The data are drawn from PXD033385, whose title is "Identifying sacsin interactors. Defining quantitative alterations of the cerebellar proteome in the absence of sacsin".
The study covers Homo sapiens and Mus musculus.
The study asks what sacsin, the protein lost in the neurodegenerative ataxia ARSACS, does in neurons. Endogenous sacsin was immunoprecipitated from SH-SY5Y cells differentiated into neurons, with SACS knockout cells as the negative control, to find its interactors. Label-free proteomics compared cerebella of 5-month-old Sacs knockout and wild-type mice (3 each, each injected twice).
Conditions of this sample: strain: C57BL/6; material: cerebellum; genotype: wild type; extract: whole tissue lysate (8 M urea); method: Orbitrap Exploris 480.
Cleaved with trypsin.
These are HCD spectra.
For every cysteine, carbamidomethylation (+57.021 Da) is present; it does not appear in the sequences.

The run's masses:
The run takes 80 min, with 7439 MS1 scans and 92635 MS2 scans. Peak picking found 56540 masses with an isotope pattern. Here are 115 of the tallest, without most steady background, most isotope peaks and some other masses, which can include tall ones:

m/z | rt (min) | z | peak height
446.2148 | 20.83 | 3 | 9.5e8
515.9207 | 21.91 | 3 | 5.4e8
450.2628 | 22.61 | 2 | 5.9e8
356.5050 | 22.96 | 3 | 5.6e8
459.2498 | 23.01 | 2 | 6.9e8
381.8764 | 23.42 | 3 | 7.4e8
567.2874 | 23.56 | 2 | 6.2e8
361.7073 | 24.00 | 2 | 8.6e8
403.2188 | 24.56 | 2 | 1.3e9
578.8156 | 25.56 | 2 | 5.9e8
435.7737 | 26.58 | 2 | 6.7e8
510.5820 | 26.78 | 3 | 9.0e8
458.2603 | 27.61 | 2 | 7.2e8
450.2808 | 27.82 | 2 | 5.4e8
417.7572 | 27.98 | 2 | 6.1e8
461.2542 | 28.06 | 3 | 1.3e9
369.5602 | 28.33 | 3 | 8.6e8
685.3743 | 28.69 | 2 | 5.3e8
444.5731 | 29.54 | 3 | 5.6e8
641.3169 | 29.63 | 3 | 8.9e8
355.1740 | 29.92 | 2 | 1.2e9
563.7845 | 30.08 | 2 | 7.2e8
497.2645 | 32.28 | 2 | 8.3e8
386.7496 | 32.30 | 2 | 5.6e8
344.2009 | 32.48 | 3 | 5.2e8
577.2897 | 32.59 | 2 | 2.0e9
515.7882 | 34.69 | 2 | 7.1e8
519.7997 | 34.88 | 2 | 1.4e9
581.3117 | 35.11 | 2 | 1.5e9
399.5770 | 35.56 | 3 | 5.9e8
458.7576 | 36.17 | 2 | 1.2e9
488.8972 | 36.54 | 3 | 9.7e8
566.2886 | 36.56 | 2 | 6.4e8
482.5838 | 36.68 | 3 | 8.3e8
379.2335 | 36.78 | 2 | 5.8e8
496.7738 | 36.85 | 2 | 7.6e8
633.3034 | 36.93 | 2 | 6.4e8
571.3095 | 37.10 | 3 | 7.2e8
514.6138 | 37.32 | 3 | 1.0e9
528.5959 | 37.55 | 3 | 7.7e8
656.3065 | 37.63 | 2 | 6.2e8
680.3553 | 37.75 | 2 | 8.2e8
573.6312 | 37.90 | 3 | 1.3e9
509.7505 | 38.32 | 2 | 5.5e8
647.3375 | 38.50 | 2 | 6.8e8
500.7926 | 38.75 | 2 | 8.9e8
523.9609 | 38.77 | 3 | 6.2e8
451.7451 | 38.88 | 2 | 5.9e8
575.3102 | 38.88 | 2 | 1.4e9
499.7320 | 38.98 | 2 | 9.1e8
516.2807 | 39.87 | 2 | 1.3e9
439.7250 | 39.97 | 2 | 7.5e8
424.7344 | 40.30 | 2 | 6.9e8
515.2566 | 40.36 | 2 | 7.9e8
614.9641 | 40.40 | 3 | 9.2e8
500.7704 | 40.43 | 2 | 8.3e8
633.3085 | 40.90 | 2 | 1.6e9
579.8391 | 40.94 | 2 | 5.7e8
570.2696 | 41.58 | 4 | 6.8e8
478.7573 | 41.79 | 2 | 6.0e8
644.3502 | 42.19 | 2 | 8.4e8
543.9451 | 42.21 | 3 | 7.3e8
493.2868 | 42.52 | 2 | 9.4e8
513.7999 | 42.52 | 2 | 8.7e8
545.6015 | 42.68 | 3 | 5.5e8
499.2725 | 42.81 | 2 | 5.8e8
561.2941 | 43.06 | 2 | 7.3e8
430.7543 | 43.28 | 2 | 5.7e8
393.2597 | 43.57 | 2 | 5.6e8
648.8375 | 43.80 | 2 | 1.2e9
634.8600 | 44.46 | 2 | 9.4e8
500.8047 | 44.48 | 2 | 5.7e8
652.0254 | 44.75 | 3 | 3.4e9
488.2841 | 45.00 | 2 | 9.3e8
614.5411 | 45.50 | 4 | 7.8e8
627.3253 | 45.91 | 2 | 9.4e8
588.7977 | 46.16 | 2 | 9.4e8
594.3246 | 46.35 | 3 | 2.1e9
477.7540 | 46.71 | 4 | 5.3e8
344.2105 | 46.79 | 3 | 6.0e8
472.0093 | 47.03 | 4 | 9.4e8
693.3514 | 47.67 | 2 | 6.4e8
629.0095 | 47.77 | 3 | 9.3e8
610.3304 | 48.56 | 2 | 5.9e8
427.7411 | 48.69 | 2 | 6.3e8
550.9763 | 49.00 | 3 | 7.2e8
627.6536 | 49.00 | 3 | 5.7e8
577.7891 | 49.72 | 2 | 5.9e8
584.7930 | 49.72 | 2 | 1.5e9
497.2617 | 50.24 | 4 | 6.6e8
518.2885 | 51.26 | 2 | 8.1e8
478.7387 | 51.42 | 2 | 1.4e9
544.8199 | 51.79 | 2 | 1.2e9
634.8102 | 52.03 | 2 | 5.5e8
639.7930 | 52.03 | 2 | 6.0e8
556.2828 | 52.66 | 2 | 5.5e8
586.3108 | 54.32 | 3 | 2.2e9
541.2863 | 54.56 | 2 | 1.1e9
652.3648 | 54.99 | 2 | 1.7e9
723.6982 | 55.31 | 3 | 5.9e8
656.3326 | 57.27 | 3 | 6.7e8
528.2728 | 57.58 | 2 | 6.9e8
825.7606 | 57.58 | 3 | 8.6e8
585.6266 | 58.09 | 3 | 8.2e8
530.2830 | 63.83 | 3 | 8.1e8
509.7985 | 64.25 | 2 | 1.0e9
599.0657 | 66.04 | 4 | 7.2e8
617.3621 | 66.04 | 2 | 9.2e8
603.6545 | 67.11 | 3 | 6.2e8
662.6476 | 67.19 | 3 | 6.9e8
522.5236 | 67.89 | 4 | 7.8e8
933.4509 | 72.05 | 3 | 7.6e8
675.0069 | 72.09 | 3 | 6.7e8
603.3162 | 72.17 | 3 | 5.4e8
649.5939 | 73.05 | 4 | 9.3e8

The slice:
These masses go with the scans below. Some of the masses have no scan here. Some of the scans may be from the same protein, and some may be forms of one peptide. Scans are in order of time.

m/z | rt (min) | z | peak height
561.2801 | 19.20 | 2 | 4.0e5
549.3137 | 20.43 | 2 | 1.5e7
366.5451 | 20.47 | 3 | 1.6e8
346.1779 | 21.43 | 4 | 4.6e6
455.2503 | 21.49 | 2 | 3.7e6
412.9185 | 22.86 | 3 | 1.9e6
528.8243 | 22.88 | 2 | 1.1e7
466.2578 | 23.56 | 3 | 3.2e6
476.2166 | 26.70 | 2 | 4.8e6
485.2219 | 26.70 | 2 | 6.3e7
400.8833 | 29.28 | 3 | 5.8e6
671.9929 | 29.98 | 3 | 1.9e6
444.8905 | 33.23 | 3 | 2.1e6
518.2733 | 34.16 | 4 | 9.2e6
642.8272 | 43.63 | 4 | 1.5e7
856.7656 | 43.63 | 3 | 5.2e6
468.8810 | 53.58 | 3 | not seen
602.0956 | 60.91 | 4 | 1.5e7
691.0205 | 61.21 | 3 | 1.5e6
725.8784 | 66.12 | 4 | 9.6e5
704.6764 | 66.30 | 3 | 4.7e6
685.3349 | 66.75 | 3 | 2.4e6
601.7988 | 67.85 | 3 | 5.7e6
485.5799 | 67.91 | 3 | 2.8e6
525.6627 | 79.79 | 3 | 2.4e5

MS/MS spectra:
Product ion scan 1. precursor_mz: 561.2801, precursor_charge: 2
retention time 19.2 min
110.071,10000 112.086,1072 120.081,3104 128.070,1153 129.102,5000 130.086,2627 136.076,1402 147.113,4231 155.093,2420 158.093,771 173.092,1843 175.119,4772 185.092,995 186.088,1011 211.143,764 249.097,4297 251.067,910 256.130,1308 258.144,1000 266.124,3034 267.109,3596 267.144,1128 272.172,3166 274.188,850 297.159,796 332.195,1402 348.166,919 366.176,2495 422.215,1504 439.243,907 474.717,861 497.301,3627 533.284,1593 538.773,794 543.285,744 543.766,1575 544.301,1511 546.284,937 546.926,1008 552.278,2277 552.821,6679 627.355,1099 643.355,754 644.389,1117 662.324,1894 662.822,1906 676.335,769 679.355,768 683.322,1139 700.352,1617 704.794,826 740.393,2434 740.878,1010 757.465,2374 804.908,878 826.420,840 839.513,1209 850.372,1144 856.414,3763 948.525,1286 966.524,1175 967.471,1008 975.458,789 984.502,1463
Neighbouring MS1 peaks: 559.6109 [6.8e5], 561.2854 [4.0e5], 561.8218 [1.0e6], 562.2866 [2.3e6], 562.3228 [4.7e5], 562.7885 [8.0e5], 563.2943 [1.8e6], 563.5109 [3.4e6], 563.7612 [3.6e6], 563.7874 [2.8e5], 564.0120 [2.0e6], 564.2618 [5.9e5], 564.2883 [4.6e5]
Fragment annotation: 147.113 y1, 676.335 y6, 332.195 b3, 662.324 b6, 975.458 b9, 129.102 y1-H2O, 130.086 y1-NH3, 552.278 precursor-H2O 2+, 120.081 imm(F)
Leading candidate: AFLNESQANK
Match confidence: weak
Next best: HQRTHTGER (very weak)
More than one sequence is compatible with the scan.
Source protein: Dedicator of cytokinesis protein 11 (Dock11, A2AF47), if the peptide is right

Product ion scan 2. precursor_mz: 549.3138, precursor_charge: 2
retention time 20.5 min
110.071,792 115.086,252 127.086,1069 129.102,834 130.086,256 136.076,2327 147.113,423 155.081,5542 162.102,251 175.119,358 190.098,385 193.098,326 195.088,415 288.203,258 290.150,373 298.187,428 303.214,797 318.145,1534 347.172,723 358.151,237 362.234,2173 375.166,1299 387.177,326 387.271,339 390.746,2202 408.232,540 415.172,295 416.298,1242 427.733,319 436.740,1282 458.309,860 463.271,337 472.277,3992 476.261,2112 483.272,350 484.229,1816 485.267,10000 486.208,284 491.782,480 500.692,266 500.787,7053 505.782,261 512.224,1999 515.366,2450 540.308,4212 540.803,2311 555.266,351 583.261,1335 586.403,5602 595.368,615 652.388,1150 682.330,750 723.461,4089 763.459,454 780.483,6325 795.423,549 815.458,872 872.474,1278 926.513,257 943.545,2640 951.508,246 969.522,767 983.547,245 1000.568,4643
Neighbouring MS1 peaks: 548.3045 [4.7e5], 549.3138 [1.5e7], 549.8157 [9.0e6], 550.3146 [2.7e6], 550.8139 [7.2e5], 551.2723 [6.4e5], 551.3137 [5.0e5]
Fragment annotation: 147.113 y1, 303.214 y2, 416.298 y3, 515.366 y4, 586.403 y5, 723.461 y6, 362.234 y6 2+, 780.483 y7, 390.746 y7 2+, 943.545 y8, 472.277 y8 2+, 1000.568 y9, 500.787 y9 2+, 155.081 b2, 318.145 b3, 375.166 b4, 512.224 b5, 583.261 b6, 682.330 b7, 951.508 b9, 476.261 b9 2+, 129.102 y1-H2O, 130.086 y1-NH3, 763.459 y7-NH3, 926.513 y8-NH3, 983.547 y9-NH3, 127.086 a2, 290.150 a3, 347.172 a4, 484.229 a5, 555.266 a6, 540.308 precursor-H2O 2+, 540.803 precursor-NH3 2+, 195.088 internal GH, 358.151 internal YGH, 415.172 internal GYGH, 110.071 imm(H), 136.076 imm(Y)
Leading candidate: PGYGHAVLRK
Match confidence: very strong
Source protein: Citrate synthase, mitochondrial (Cs, Q9CZU6)

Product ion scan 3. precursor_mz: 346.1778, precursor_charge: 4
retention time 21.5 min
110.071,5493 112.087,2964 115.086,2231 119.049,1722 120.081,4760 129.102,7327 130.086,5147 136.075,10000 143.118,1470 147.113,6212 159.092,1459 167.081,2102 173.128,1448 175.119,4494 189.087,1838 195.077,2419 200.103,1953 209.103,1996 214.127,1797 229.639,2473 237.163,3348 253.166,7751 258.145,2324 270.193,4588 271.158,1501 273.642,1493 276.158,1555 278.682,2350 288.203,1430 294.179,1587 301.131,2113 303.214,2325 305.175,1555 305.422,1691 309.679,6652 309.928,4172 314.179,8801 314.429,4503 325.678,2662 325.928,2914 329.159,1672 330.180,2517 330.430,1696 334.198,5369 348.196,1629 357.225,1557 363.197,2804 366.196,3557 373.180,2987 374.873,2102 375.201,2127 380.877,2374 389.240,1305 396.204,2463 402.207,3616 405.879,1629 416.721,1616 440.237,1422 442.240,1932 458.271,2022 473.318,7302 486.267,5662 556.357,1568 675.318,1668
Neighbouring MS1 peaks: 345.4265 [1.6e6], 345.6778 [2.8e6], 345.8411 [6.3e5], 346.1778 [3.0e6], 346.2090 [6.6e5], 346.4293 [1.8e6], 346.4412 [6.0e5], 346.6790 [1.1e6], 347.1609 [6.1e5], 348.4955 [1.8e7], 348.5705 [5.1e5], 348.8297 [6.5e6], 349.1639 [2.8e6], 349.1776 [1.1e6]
Fragment annotation: 147.113 y1, 303.214 y2, 473.318 y4, 237.163 y4 2+, 375.201 y6 2+, 270.193 b2, 357.225 b3, 486.267 b4, 129.102 y1-H2O, 130.086 y1-NH3, 556.357 y5-CH4SO, 366.196 y6-H2O 2+, 253.166 b2-NH3, 458.271 a4, 330.180 precursor-CH4SO 4+, 373.180 internal RSE, 112.087 imm(R-NH3), 330.430 precursor-CH4SO 4+ M+1
Leading candidate: LRSEM[+15.9949]EM[+15.9949]GLRK
Match confidence: very strong
Source protein: Hexokinase-1 (Hk1, P17710)

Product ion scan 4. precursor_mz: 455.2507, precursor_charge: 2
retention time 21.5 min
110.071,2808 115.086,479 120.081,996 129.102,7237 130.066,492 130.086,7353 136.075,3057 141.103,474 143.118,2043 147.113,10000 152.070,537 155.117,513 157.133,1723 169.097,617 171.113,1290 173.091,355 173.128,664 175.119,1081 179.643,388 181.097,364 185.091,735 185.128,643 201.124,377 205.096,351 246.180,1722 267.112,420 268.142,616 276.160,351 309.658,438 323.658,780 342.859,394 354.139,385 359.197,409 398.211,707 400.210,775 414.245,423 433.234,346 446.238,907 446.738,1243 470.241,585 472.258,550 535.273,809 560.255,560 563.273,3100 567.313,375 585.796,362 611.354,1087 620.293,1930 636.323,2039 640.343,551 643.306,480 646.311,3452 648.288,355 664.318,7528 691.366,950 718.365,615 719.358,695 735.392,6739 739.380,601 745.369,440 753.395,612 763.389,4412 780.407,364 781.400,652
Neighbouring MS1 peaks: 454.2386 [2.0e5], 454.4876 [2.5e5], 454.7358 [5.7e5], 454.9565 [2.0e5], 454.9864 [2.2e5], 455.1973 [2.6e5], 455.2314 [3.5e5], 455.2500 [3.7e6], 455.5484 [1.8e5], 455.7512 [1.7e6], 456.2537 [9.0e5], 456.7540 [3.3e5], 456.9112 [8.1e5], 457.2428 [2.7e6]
Fragment annotation: 147.113 y1, 246.180 y2, 567.313 y5, 753.395 y6, 400.210 b3, 563.273 b4, 664.318 b5, 763.389 b6, 129.102 y1-H2O, 130.086 y1-NH3, 735.392 y6-H2O, 646.311 b5-H2O, 323.658 b5-H2O 2+, 745.369 b6-H2O, 636.323 a5, 446.738 precursor-NH3 2+, 173.128 internal TV-CO, 201.124 internal TV, 136.075 imm(Y)
Leading candidate: RWGYTVK
Match confidence: strong
Source protein: Ornithine aminotransferase, mitochondrial (Oat, P29758)

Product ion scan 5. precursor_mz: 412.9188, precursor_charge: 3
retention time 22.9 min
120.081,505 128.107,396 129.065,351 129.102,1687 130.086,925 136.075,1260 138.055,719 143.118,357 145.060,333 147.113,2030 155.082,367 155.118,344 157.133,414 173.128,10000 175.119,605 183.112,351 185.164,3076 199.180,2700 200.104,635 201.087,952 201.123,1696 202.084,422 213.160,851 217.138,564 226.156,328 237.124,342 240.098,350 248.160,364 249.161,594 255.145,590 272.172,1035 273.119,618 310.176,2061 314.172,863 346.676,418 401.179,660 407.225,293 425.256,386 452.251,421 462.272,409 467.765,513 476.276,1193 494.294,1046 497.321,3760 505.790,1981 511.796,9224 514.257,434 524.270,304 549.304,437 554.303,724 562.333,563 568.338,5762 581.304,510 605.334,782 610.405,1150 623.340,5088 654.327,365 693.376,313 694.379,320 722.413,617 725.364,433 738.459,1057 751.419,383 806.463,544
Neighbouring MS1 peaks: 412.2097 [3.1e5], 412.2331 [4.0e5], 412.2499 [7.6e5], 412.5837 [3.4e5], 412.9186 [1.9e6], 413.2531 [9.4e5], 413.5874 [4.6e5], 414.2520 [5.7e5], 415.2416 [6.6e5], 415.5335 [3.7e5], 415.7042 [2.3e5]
Fragment annotation: 175.119 y1, 272.172 y2, 497.321 y4, 249.161 y4 2+, 610.405 y5, 738.459 y6, 462.272 y8 2+, 505.790 y9 2+, 562.333 y10 2+, 255.145 y2-NH3, 425.256 y7-NH3 2+, 722.413 b7-H2O, 199.180 a2
Leading candidate: IISGQQLPKPR
Match confidence: very strong
Source protein: 1-phosphatidylinositol 4,5-bisphosphate phosphodiesterase eta-2 (Plch2, A2AP18)

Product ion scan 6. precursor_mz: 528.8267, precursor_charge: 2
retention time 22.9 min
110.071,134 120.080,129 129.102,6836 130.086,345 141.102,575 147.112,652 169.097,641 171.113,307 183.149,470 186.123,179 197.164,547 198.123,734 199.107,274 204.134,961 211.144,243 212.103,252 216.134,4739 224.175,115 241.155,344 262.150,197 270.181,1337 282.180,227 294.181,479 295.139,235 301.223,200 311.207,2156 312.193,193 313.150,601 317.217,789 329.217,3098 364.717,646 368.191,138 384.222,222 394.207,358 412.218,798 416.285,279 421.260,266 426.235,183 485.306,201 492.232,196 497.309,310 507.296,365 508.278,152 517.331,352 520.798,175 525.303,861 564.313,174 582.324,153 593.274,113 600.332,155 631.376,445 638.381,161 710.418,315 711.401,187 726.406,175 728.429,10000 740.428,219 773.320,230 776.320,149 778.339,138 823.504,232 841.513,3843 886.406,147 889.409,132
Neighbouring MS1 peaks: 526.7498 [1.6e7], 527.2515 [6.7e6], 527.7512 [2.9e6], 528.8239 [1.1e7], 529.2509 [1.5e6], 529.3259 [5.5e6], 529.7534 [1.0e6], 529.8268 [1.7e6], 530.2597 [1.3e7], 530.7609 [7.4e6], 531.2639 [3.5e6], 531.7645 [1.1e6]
Fragment annotation: 147.112 y1, 204.134 y2, 317.217 y3, 416.285 y4, 517.331 y5, 631.376 y6, 728.429 y7, 364.717 y7 2+, 841.513 y8, 421.260 y8 2+, 485.306 y9 2+, 216.134 b2, 329.217 b3, 740.428 b7, 129.102 y1-H2O, 130.086 y1-NH3, 186.123 y2-H2O, 710.418 y7-H2O, 711.401 y7-NH3, 823.504 y8-H2O, 198.123 b2-H2O, 199.107 b2-NH3, 311.207 b3-H2O, 312.193 b3-NH3, 262.150 b5-NH3 2+, 301.223 a3, 171.113 internal LG, 183.149 internal LP-CO, 211.144 internal LP, 212.103 internal PN, 270.181 internal VLG, 295.139 internal PNT-H2O, 313.150 internal PNT, 412.218 internal PNTV, 426.235 internal LPNT, 525.303 internal PNTVL, 582.324 internal PNTVLG
Leading candidate: SKLPNTVLGK
Match confidence: strong
Source protein: EH domain-containing protein 1 (Ehd1, Q9WVK4)

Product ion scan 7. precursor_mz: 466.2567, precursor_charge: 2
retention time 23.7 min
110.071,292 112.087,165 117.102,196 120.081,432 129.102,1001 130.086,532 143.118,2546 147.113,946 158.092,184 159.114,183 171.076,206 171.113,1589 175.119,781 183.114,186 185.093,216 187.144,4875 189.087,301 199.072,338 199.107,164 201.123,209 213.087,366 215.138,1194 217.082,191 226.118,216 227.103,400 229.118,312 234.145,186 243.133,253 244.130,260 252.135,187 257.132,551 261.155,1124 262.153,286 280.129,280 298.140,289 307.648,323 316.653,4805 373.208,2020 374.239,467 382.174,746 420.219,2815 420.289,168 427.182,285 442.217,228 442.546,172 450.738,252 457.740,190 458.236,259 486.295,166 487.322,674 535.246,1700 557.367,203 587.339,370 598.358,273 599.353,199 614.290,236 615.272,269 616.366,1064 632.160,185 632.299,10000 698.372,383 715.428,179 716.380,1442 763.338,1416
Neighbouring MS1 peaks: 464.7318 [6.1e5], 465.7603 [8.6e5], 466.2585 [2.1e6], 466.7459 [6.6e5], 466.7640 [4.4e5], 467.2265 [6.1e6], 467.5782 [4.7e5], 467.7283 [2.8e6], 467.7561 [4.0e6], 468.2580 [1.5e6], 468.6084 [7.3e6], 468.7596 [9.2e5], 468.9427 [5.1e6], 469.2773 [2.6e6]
Fragment annotation: 147.113 y1, 261.155 y2, 374.239 y3, 487.322 y4, 616.366 y5, 715.428 y6, 217.082 b2, 129.102 y1-H2O, 130.086 y1-NH3, 244.130 y2-NH3, 598.358 y5-H2O, 199.072 b2-H2O, 298.140 b3-H2O, 427.182 b4-H2O, 189.087 a2, 457.740 precursor-NH3 2+
Leading candidate: ESVEIINK
Match confidence: strong
Source protein: Ornithine aminotransferase, mitochondrial (Oat, P29758)

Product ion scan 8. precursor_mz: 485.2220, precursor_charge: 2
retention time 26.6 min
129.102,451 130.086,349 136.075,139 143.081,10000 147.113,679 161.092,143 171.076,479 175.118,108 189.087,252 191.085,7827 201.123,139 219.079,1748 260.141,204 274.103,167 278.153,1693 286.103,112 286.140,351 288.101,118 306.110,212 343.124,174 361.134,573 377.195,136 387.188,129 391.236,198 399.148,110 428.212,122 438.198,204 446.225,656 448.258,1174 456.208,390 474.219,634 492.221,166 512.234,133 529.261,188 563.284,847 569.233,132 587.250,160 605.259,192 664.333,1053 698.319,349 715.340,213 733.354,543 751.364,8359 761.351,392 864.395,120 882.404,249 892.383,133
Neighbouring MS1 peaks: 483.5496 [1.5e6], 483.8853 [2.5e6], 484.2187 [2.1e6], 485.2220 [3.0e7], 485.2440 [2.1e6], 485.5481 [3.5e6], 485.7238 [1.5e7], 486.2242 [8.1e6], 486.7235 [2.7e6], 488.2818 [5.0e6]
Fragment annotation: 147.113 y1, 278.153 y2, 391.236 y3, 448.258 y4, 563.284 y5, 664.333 y6, 751.364 y7, 882.404 y8, 219.079 b2, 306.110 b3, 129.102 y1-H2O, 130.086 y1-NH3, 260.141 y2-H2O, 733.354 y7-H2O, 864.395 y8-H2O, 288.101 b3-H2O, 191.085 a2, 161.092 internal ST-CO, 171.076 internal ST-H2O, 189.087 internal ST, 274.103 internal TDG, 286.140 internal DGL, 361.134 internal STDG, 387.188 internal TDGL
Leading candidate: SMSTDGLMK
Match confidence: very strong
Source protein: Citrate synthase, mitochondrial (Cs, Q9CZU6)

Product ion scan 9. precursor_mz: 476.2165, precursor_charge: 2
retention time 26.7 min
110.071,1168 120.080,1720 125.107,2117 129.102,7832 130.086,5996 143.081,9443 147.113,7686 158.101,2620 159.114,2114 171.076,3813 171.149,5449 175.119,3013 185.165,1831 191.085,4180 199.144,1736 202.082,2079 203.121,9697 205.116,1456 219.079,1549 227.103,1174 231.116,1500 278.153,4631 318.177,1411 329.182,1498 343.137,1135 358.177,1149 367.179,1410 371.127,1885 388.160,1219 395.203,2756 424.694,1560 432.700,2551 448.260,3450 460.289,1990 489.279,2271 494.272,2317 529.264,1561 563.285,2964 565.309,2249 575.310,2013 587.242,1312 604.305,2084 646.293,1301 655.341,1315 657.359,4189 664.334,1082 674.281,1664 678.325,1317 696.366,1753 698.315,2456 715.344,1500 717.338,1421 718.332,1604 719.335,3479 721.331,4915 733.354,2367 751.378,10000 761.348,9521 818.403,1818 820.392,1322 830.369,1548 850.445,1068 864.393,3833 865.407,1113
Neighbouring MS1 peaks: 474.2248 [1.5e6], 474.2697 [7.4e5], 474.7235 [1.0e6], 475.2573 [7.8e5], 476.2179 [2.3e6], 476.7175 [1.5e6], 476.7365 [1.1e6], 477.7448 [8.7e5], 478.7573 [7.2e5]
Compared with scan 8, the neutral mass is about 18.01 Da lighter. Recurring here: that scan's b2, y1, y2, y4, y5 and y6. Moved by the same mass: that scan's y7 to 733.354, y8 to 864.393.
Fragment annotation: 147.113 y1, 278.153 y2, 448.260 y4, 563.285 y5, 664.334 y6, 733.354 y7, 367.179 y7 2+, 864.393 y8, 432.700 y8 2+, 219.079 b2, 674.281 b7, 129.102 y1-H2O, 130.086 y1-NH3, 715.344 y7-H2O, 358.177 y7-H2O 2+, 191.085 a2
Leading candidate: SMS[-18.0106]TDGLMK
Match confidence: moderate
Next best: SMST[-18.0106]DGLMK (very weak)
These differ only in where the modification sits.
Source protein: Citrate synthase, mitochondrial (Cs, Q9CZU6)

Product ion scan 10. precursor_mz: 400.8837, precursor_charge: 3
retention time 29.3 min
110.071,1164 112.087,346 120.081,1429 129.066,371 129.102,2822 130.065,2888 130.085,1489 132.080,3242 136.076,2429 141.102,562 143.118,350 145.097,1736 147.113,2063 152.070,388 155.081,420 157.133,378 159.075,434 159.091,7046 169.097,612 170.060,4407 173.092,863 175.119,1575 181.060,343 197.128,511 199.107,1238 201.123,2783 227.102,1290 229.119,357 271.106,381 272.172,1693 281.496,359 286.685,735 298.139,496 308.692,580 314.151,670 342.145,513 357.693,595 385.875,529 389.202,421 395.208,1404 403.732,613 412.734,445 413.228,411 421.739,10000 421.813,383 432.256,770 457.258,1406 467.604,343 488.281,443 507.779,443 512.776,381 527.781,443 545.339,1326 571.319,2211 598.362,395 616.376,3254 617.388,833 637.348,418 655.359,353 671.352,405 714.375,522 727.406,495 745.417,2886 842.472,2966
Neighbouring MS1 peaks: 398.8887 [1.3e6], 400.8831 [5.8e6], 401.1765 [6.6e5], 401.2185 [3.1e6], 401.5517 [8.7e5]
Fragment annotation: 147.113 y1, 432.256 y3, 545.339 y4, 616.376 y5, 308.692 y5 2+, 745.417 y6, 842.472 y7, 421.739 y7 2+, 281.496 y7 3+, 457.258 y8 2+, 507.779 y9 2+, 129.102 y1-H2O, 130.085 y1-NH3, 598.362 y5-H2O, 727.406 y6-H2O, 412.734 y7-H2O 2+, 413.228 y7-NH3 2+, 395.208 precursor-NH3 3+, 141.102 internal AP-CO, 145.097 internal TA-CO, 155.081 internal TA-H2O, 169.097 internal AP, 173.092 internal TA, 199.107 internal PE-CO, 227.102 internal PE, 298.139 internal APE, 112.087 imm(R-NH3), 159.091 imm(W)
Leading candidate: WTAPEALREK
Match confidence: very strong
Source protein: Tyrosine-protein kinase CSK (Csk, P41241)

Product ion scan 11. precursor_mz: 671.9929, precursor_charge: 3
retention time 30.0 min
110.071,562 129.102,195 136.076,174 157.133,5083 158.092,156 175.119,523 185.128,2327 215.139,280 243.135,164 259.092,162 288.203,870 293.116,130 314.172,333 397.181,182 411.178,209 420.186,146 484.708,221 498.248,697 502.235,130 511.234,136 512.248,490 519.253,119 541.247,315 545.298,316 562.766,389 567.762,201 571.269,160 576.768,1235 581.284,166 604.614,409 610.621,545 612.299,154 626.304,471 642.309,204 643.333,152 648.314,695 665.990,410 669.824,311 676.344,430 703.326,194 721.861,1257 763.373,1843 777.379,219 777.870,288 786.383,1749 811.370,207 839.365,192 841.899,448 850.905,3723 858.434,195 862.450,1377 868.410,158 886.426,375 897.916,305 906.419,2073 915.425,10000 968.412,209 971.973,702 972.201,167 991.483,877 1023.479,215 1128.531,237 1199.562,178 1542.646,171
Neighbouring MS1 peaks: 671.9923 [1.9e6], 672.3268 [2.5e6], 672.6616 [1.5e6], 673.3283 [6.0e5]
Fragment annotation: 175.119 y1, 288.203 y2, 545.298 y4, 676.344 y5, 763.373 y6, 862.450 y7, 991.483 y8, 1128.531 y9, 1199.562 y10, 721.861 y12 2+, 786.383 y13 2+, 850.905 y14 2+, 915.425 y15 2+, 610.621 y15 3+, 971.973 y16 2+, 648.314 y16 3+, 185.128 b2, 314.172 b3, 886.426 b8, 1023.479 b9, 512.248 b9 2+, 576.768 b10 2+, 626.304 b11 2+, 669.824 b12 2+, 158.092 y1-NH3, 777.379 y13-H2O 2+, 777.870 y13-NH3 2+, 841.899 y14-H2O 2+, 906.419 y15-H2O 2+, 868.410 b8-H2O, 567.762 b10-H2O 2+, 157.133 a2, 858.434 a8, 665.990 precursor-H2O 3+, 215.139 internal LE-CO, 243.135 internal LE, 259.092 internal EE, 502.235 internal MQEL, 110.071 imm(H)
Leading candidate: ALEEESRAHEVSMQELR
Match confidence: very strong
Source protein: Myosin-14 (Myh14, Q6URW6)

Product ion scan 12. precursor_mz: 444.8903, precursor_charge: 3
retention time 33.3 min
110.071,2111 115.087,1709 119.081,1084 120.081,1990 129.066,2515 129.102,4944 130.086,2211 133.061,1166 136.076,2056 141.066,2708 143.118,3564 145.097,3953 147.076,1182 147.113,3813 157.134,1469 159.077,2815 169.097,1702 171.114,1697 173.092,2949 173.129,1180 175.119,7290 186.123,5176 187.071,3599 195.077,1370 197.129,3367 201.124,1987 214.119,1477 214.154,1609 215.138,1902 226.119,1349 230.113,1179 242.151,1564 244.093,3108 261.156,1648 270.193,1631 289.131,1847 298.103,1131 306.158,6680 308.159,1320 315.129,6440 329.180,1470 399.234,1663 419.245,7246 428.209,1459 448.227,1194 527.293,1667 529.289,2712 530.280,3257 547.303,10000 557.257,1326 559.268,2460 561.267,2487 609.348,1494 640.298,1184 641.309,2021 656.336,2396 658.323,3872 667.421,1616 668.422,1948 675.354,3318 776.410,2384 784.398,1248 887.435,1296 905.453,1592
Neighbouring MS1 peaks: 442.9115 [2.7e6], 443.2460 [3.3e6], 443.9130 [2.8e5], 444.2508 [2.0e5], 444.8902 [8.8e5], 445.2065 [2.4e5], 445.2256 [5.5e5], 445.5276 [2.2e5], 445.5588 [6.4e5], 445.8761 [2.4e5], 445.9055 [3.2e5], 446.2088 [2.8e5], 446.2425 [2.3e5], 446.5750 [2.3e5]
Fragment annotation: 175.119 y1, 306.158 y2, 419.245 y3, 547.303 y4, 675.354 y5, 776.410 y6, 905.453 y7, 187.071 b2, 315.129 b3, 428.209 b4, 557.257 b5, 289.131 y2-NH3, 529.289 y4-H2O, 530.280 y4-NH3, 658.323 y5-NH3, 887.435 y7-H2O, 298.103 b3-NH3, 640.298 b6-H2O, 159.077 a2, 214.154 internal QI-CO, 230.113 internal TQ, 242.151 internal QI, 244.093 internal DQ
Leading candidate: ADQIETQQLMR
Match confidence: very strong
Source protein: EH domain-containing protein 1 (Ehd1, Q9WVK4) (or a close relative)

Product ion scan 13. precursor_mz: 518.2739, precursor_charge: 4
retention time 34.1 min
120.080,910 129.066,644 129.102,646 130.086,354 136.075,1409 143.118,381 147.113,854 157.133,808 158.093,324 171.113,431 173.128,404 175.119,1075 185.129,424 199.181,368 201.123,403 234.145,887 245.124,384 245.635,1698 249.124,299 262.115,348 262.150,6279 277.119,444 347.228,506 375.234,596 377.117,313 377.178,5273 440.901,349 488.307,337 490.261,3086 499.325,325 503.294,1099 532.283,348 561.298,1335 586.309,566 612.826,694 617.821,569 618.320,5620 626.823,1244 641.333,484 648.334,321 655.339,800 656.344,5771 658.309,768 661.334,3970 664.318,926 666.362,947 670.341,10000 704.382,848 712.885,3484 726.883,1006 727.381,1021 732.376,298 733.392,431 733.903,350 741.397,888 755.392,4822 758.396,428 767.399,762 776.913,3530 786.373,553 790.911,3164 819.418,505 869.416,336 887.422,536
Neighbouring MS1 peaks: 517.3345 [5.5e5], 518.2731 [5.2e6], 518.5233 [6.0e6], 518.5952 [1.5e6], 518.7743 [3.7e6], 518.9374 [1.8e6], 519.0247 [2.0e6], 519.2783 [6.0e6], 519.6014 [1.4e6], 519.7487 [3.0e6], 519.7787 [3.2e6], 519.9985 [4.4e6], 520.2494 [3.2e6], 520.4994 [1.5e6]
Fragment annotation: 175.119 y1, 262.150 y2, 377.178 y3, 490.261 y4, 245.635 y4 2+, 561.298 y5, 618.320 y6, 819.418 y15 2+, 626.823 b10 2+, 670.341 b11 2+, 726.883 b12 2+, 755.392 b13 2+, 790.911 b14 2+, 158.093 y1-NH3, 245.124 y2-NH3, 617.821 b10-H2O 2+, 661.334 b11-H2O 2+, 129.066 internal GA, 143.118 internal IG-CO, 157.133 internal AI-CO, 171.113 internal IG, 173.128 internal SI-CO, 185.129 internal AI, 201.123 internal SI, 136.075 imm(Y), 727.381 b12 2+ M+1
Leading candidate: IYRNLYREGSSIGAIDSR
Match confidence: very strong
Source protein: Citrate synthase, mitochondrial (Cs, Q9CZU6)

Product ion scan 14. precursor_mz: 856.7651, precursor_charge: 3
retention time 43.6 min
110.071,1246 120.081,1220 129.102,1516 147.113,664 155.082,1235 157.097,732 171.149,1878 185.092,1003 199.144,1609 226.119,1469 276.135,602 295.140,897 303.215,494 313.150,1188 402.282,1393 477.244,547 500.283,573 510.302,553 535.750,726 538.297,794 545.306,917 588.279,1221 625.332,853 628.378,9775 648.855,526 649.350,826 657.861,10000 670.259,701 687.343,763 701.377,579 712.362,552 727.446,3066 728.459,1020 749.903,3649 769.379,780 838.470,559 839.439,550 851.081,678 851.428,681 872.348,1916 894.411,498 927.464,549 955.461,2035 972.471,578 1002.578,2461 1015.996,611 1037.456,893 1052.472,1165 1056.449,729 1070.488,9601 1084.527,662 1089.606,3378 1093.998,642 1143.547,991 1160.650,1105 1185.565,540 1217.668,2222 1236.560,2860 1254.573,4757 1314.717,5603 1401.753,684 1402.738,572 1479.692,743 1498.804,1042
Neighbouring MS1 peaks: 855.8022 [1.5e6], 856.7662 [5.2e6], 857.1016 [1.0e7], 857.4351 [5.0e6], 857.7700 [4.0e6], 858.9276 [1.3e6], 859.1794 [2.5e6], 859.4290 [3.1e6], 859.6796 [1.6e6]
Fragment annotation: 147.113 y1, 303.215 y2, 402.282 y3, 628.378 y5, 727.446 y6, 1002.578 y8, 1089.606 y9, 545.306 y9 2+, 1160.650 y10, 1217.668 y11, 1314.717 y12, 657.861 y12 2+, 1401.753 y13, 701.377 y13 2+, 1498.804 y14, 749.903 y14 2+, 972.471 y18 2+, 1015.996 y19 2+, 1084.527 y20 2+, 1185.565 y22 2+, 199.144 b2, 538.297 b5, 625.332 b6, 712.362 b7, 769.379 b8, 955.461 b9, 1070.488 b10, 535.750 b10 2+, 1254.573 b12, 1479.692 b15, 129.102 y1-H2O, 838.470 y7-NH3, 648.855 y12-H2O 2+, 649.350 y12-NH3 2+, 1052.472 b10-H2O, 1236.560 b12-H2O, 171.149 a2, 510.302 a5, 927.464 a9, 851.081 precursor-NH3 3+, 155.082 internal PG, 157.097 internal PS-CO, 185.092 internal PS, 226.119 internal PGA, 276.135 internal FQ, 313.150 internal SPGA, 588.279 internal PGASFQ, 110.071 imm(H), 120.081 imm(F)
Leading candidate: VVTTHSSGWDPSPGASFQVPEVRK
Match confidence: very strong
Source protein: MAP6 domain-containing protein 1 (Map6d1, Q14BB9)

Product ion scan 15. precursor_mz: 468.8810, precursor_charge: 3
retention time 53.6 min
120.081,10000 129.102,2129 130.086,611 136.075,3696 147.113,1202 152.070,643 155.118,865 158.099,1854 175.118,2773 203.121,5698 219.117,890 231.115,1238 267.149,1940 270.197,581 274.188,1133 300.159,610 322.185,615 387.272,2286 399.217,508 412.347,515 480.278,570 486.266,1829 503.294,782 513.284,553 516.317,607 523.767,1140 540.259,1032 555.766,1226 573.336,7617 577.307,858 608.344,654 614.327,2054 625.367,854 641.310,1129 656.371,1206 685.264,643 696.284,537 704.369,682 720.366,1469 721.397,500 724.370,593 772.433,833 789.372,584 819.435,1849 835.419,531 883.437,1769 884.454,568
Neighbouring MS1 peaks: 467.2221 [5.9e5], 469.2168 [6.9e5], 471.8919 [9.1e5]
Fragment annotation: 175.118 y1, 274.188 y2, 387.272 y3, 516.317 y4, 573.336 y5, 720.366 y6, 883.437 y7, 231.115 b2, 685.264 b6, 656.371 y6-CH4SO, 819.435 y7-CH4SO, 203.121 a2, 136.075 imm(Y)
Leading candidate: MVSGM[+15.9949]YM[+15.9949]GELVR
Match confidence: strong
Next best: M[+15.9949]VSGMYM[+15.9949]GELVR (very weak)
These differ only in where the modification sits.
Source protein: Hexokinase-1 (Hk1, P17710)

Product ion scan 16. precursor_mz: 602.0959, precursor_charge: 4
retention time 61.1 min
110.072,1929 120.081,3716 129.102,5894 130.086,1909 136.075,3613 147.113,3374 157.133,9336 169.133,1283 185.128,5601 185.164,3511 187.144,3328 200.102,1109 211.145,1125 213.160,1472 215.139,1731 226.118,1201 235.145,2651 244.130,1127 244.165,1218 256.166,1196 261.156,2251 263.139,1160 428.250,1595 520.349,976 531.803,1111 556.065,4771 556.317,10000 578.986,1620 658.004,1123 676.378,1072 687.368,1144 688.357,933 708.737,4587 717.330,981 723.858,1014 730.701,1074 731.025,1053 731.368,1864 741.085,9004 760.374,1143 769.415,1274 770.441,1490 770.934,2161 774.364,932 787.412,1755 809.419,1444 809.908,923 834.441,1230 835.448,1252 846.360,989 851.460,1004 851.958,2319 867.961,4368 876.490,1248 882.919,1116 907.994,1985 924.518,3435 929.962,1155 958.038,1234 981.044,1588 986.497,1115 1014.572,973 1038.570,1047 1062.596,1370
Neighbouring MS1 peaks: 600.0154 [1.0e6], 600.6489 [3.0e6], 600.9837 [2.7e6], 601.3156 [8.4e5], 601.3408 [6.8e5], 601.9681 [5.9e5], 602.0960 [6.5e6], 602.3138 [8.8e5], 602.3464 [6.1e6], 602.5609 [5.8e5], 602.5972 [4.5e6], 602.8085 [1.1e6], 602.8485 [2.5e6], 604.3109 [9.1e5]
Fragment annotation: 147.113 y1, 261.156 y2, 244.165 y4 2+, 787.412 y13 2+, 851.460 y14 2+, 907.994 y15 2+, 676.378 y17 3+, 1062.596 y18 2+, 708.737 y18 3+, 531.803 y18 4+, 741.085 y19 3+, 556.065 y19 4+, 185.128 b2, 129.102 y1-H2O, 130.086 y1-NH3, 244.130 y2-NH3, 157.133 a2, 520.349 internal PPLVI, 556.317 y19 4+ M+1
Leading candidate: LAPPLVIKEDEIRESVEIINK
Match confidence: strong
Source protein: Ornithine aminotransferase, mitochondrial (Oat, P29758)

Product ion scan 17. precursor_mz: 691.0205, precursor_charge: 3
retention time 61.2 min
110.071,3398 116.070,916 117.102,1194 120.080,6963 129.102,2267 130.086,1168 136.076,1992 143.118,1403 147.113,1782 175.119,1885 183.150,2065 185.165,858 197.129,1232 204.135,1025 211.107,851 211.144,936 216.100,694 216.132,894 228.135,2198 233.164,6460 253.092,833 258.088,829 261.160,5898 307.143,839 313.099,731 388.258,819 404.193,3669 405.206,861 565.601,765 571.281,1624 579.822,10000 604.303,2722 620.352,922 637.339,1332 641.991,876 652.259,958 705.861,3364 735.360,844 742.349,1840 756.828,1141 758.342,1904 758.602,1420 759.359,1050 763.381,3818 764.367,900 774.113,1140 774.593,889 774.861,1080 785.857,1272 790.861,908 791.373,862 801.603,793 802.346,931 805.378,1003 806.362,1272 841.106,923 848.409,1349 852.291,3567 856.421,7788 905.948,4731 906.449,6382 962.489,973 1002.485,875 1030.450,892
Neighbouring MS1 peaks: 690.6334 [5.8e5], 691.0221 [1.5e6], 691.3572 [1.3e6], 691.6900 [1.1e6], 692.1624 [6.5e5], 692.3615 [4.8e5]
Fragment annotation: 175.119 y1, 620.352 y5, 579.822 y10 2+, 637.339 y11 2+, 705.861 y12 2+, 763.381 y13 2+, 571.281 y14 3+, 905.948 y15 2+, 604.303 y15 3+, 962.489 y16 2+, 261.160 b2, 856.421 b14 2+, 791.373 b13-NH3 2+, 233.164 a2, 183.150 internal PI-CO, 211.144 internal PI, 253.092 internal DH, 110.071 imm(H), 120.080 imm(F), 906.449 y15 2+ M+1
Leading candidate: FLVWDHDPIGRDFIGQR
Match confidence: very strong
Source protein: 1-phosphatidylinositol 4,5-bisphosphate phosphodiesterase eta-2 (Plch2, A2AP18)

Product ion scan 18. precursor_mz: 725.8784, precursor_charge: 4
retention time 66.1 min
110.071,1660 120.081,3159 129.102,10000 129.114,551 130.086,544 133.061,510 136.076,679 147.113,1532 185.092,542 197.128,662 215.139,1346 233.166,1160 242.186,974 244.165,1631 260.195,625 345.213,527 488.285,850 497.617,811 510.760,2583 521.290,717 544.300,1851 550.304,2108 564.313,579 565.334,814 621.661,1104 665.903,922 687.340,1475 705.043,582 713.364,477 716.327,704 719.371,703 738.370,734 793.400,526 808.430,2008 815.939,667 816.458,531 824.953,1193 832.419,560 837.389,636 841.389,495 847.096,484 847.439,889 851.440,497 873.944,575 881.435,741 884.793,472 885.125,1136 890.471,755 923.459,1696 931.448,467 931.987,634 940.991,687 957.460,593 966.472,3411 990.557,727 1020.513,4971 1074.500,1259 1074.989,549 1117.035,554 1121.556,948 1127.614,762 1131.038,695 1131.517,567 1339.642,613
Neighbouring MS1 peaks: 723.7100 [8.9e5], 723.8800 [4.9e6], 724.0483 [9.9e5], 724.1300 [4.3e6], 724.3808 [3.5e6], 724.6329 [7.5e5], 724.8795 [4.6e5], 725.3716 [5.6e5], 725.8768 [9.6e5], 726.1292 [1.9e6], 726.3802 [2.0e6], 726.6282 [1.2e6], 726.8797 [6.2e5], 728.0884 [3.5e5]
Fragment annotation: 147.113 y1, 260.195 y2, 565.334 y5, 808.430 y7, 923.459 y8, 1020.513 y9, 510.760 y9 2+, 1121.556 y10, 1339.642 y12, 665.903 b11 2+, 497.617 b12 3+, 521.290 b13 3+, 824.953 b14 2+, 550.304 b14 3+, 890.471 b15 2+, 940.991 b16 2+, 129.102 y1-H2O, 130.086 y1-NH3, 242.186 y2-H2O, 815.939 b14-H2O 2+, 931.987 b16-H2O 2+, 233.166 a2, 197.128 internal PV, 110.071 imm(H), 120.081 imm(F), 129.114 imm(R)
Leading candidate: FLKPVELRLPHCASMTPDGWSFALK
Match confidence: strong
Source protein: Zona occludens protein 1 (Tjp1, B9EHJ3)

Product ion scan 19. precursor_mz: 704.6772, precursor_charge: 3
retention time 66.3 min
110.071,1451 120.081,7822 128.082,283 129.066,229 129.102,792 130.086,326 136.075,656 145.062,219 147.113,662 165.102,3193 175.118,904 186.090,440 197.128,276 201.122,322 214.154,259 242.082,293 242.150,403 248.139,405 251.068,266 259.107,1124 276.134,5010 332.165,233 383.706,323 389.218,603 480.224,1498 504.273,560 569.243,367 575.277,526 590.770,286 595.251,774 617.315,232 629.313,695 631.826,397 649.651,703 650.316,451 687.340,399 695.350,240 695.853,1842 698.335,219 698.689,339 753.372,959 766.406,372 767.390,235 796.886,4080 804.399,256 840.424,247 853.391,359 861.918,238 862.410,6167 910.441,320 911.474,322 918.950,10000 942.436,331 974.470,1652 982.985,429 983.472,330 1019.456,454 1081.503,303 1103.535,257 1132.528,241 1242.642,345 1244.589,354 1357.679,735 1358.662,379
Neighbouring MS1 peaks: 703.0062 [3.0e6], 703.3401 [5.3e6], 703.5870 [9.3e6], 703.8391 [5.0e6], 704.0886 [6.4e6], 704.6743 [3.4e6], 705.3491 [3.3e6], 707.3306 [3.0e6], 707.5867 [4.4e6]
Fragment annotation: 175.118 y1, 480.224 y4, 595.251 y5, 575.277 y10 2+, 631.826 y11 2+, 695.853 y12 2+, 753.372 y13 2+, 796.886 y14 2+, 862.410 y15 2+, 918.950 y16 2+, 982.985 y17 2+, 276.134 b2, 389.218 b3, 1019.456 y9-NH3, 1132.528 y10-NH3, 687.340 y12-NH3 2+, 853.391 y15-H2O 2+, 910.441 y16-NH3 2+, 974.470 y17-NH3 2+, 259.107 b2-NH3, 248.139 a2, 214.154 internal QI-CO, 242.150 internal QI, 332.165 internal IMS, 120.081 imm(F)
Leading candidate: FQIMSDQIIGRIDDMSSR
Match confidence: very strong
Source protein: Heat shock factor-binding protein 1 (Hsbp1, Q9CQZ1)

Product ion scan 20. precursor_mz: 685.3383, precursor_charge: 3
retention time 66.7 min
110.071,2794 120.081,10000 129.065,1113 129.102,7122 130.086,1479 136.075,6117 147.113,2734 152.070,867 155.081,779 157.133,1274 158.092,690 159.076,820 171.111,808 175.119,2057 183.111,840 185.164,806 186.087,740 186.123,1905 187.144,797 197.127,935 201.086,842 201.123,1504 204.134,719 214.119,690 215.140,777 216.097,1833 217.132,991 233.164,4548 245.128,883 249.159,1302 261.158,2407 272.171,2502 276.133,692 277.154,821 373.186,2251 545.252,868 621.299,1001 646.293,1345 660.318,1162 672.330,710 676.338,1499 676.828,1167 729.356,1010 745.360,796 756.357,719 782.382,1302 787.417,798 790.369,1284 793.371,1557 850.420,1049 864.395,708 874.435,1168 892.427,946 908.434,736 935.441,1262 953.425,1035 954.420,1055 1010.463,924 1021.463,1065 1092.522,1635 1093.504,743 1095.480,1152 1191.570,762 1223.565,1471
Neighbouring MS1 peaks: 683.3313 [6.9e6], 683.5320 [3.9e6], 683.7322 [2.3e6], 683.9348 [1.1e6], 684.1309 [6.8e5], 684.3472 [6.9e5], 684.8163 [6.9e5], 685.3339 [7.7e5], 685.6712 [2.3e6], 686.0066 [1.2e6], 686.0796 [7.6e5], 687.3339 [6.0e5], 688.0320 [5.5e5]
Fragment annotation: no assignments
Leading candidate: unidentified

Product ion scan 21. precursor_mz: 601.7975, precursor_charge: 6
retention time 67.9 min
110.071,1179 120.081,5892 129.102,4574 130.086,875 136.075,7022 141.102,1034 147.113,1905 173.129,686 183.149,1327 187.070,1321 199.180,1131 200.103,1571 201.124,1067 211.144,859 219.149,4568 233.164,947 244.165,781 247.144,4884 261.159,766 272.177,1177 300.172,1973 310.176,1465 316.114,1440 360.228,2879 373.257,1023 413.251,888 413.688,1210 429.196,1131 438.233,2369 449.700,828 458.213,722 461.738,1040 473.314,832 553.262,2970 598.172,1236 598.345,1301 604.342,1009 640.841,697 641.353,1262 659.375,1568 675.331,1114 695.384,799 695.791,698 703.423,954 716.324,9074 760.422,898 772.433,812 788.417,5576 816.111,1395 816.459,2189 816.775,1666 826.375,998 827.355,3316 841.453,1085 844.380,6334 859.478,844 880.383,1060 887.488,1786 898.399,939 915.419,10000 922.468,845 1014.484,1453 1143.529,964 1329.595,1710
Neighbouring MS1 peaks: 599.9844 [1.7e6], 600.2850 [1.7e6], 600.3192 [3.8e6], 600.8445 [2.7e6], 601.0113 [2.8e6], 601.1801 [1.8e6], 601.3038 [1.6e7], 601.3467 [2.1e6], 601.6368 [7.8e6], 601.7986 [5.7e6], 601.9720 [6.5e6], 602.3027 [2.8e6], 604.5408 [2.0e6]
Fragment annotation: 147.113 y1, 841.453 y7, 300.172 b2, 413.251 b3, 129.102 y1-H2O, 130.086 y1-NH3, 272.177 a2, 110.071 imm(H), 120.081 imm(F), 136.075 imm(Y)
Leading candidate: LWLFGYDEQRQPLTVEHMYEDISQDHVKK selected as M+1
Match confidence: weak
Source protein: Ubiquitin-like-conjugating enzyme ATG3 (Atg3, Q9CPX6), if the peptide is right

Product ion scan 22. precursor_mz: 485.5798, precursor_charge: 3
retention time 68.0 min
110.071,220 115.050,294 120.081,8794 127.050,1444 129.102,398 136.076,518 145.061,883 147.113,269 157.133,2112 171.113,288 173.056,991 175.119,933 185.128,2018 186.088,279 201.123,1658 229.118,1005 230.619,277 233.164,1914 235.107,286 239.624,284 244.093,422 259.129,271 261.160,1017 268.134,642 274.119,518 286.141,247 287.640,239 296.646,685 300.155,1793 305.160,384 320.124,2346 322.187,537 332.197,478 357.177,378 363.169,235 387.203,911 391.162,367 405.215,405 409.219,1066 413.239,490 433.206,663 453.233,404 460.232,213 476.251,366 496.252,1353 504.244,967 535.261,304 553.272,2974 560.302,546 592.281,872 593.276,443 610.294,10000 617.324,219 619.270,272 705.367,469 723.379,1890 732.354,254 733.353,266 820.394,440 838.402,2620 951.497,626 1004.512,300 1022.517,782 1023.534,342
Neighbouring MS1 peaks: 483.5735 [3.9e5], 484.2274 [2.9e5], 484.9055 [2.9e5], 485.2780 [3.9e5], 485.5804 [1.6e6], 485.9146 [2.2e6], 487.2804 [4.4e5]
Fragment annotation: 175.119 y1, 322.187 y2, 409.219 y3, 496.252 y4, 553.272 y5, 610.294 y6, 723.379 y7, 838.402 y8, 951.497 y9, 476.251 y9 2+, 1022.517 y10, 173.056 b2, 320.124 b3, 433.206 b4, 504.244 b5, 617.324 b6, 732.354 b7, 305.160 y2-NH3, 239.624 y4-H2O 2+, 535.261 y5-H2O, 268.134 y5-H2O 2+, 592.281 y6-H2O, 296.646 y6-H2O 2+, 705.367 y7-H2O, 820.394 y8-H2O, 1004.512 y10-H2O, 145.061 a2, 405.215 a4, 115.050 internal GG, 157.133 internal IA-CO, 171.113 internal LG, 185.128 internal IA, 201.123 internal LD-CO, 229.118 internal LD, 233.164 internal FI-CO, 235.107 internal SF, 261.160 internal FI, 286.141 internal DLG, 300.155 internal ALD, 332.197 internal FIA, 413.239 internal IALD, 120.081 imm(F)
Leading candidate: GDFIALDLGGSSFR
Match confidence: very strong
Source protein: Hexokinase-1 (Hk1, P17710)

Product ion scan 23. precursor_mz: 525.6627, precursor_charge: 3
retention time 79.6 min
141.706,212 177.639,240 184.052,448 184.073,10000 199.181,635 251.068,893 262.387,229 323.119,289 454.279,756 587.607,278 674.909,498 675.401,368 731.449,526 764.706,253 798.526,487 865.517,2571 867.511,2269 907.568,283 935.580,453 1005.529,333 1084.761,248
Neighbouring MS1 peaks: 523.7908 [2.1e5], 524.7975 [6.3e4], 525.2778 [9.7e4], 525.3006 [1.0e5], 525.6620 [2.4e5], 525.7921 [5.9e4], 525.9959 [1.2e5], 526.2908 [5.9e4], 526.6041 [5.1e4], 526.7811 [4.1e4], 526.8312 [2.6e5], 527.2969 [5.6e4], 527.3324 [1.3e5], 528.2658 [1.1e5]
Fragment annotation: no assignments
Leading candidate: unassigned

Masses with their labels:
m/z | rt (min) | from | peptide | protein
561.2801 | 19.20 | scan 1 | AFLNESQANK (uncertain) | Dock11, if the peptide is right
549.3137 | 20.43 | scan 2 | PGYGHAVLRK | Cs
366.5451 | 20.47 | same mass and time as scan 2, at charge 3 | PGYGHAVLRK | Cs
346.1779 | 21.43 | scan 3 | LRSEM[+15.9949]EM[+15.9949]GLRK | Hk1
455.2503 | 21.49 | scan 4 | RWGYTVK | Oat
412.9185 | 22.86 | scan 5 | IISGQQLPKPR | Plch2
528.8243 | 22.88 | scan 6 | SKLPNTVLGK | Ehd1
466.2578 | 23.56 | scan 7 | ESVEIINK | Oat
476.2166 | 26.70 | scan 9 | SMS[-18.0106]TDGLMK (site uncertain) | Cs
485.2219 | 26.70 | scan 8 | SMSTDGLMK | Cs
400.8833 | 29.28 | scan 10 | WTAPEALREK | Csk
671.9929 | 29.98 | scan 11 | ALEEESRAHEVSMQELR | Myh14
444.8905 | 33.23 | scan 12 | ADQIETQQLMR | Ehd1 (or a close relative)
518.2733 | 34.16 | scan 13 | IYRNLYREGSSIGAIDSR | Cs
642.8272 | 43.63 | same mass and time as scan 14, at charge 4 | VVTTHSSGWDPSPGASFQVPEVRK | Map6d1
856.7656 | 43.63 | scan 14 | VVTTHSSGWDPSPGASFQVPEVRK | Map6d1
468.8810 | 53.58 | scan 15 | MVSGM[+15.9949]YM[+15.9949]GELVR (site uncertain) | Hk1
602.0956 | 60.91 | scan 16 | LAPPLVIKEDEIRESVEIINK | Oat
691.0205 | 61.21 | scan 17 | FLVWDHDPIGRDFIGQR | Plch2
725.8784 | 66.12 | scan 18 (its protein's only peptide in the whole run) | FLKPVELRLPHCASMTPDGWSFALK | Tjp1 (rests on one peptide)
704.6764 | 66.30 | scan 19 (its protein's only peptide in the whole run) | FQIMSDQIIGRIDDMSSR | Hsbp1 (rests on one peptide)
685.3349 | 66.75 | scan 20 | not assigned | -
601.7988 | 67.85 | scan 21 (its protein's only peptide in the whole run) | LWLFGYDEQRQPLTVEHMYEDISQDHVKK selected as M+1 (uncertain) | Atg3, if the peptide is right (rests on one peptide)
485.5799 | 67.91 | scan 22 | GDFIALDLGGSSFR | Hk1
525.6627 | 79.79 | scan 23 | not assigned | -

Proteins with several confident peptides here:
- Scans 2, 8, 9 and 13: 3 peptides of Citrate synthase, mitochondrial (Cs, Q9CZU6). These scans cover residues 216-233, 343-352 and 451-459 of its 464 residues.
- Scans 3, 15 and 22: 3 peptides of Hexokinase-1 (Hk1, P17710). These scans cover residues 134-147, 352-363 and 547-557 of its 974 residues.
- Scans 4, 7 and 16: 3 peptides of Ornithine aminotransferase, mitochondrial (Oat, P29758). These scans cover residues 155-161 and 414-434 of its 439 residues.
- Scans 5 and 17: 2 peptides of 1-phosphatidylinositol 4,5-bisphosphate phosphodiesterase eta-2 (Plch2, A2AP18). These scans cover residues 845-855 and 916-932 of its 1501 residues.
- Scans 6 and 12: 2 peptides of EH domain-containing protein 1 (Ehd1, Q9WVK4). These scans cover residues 221-231 and 474-483 of its 534 residues. 1 of the peptides could also come from a close relative.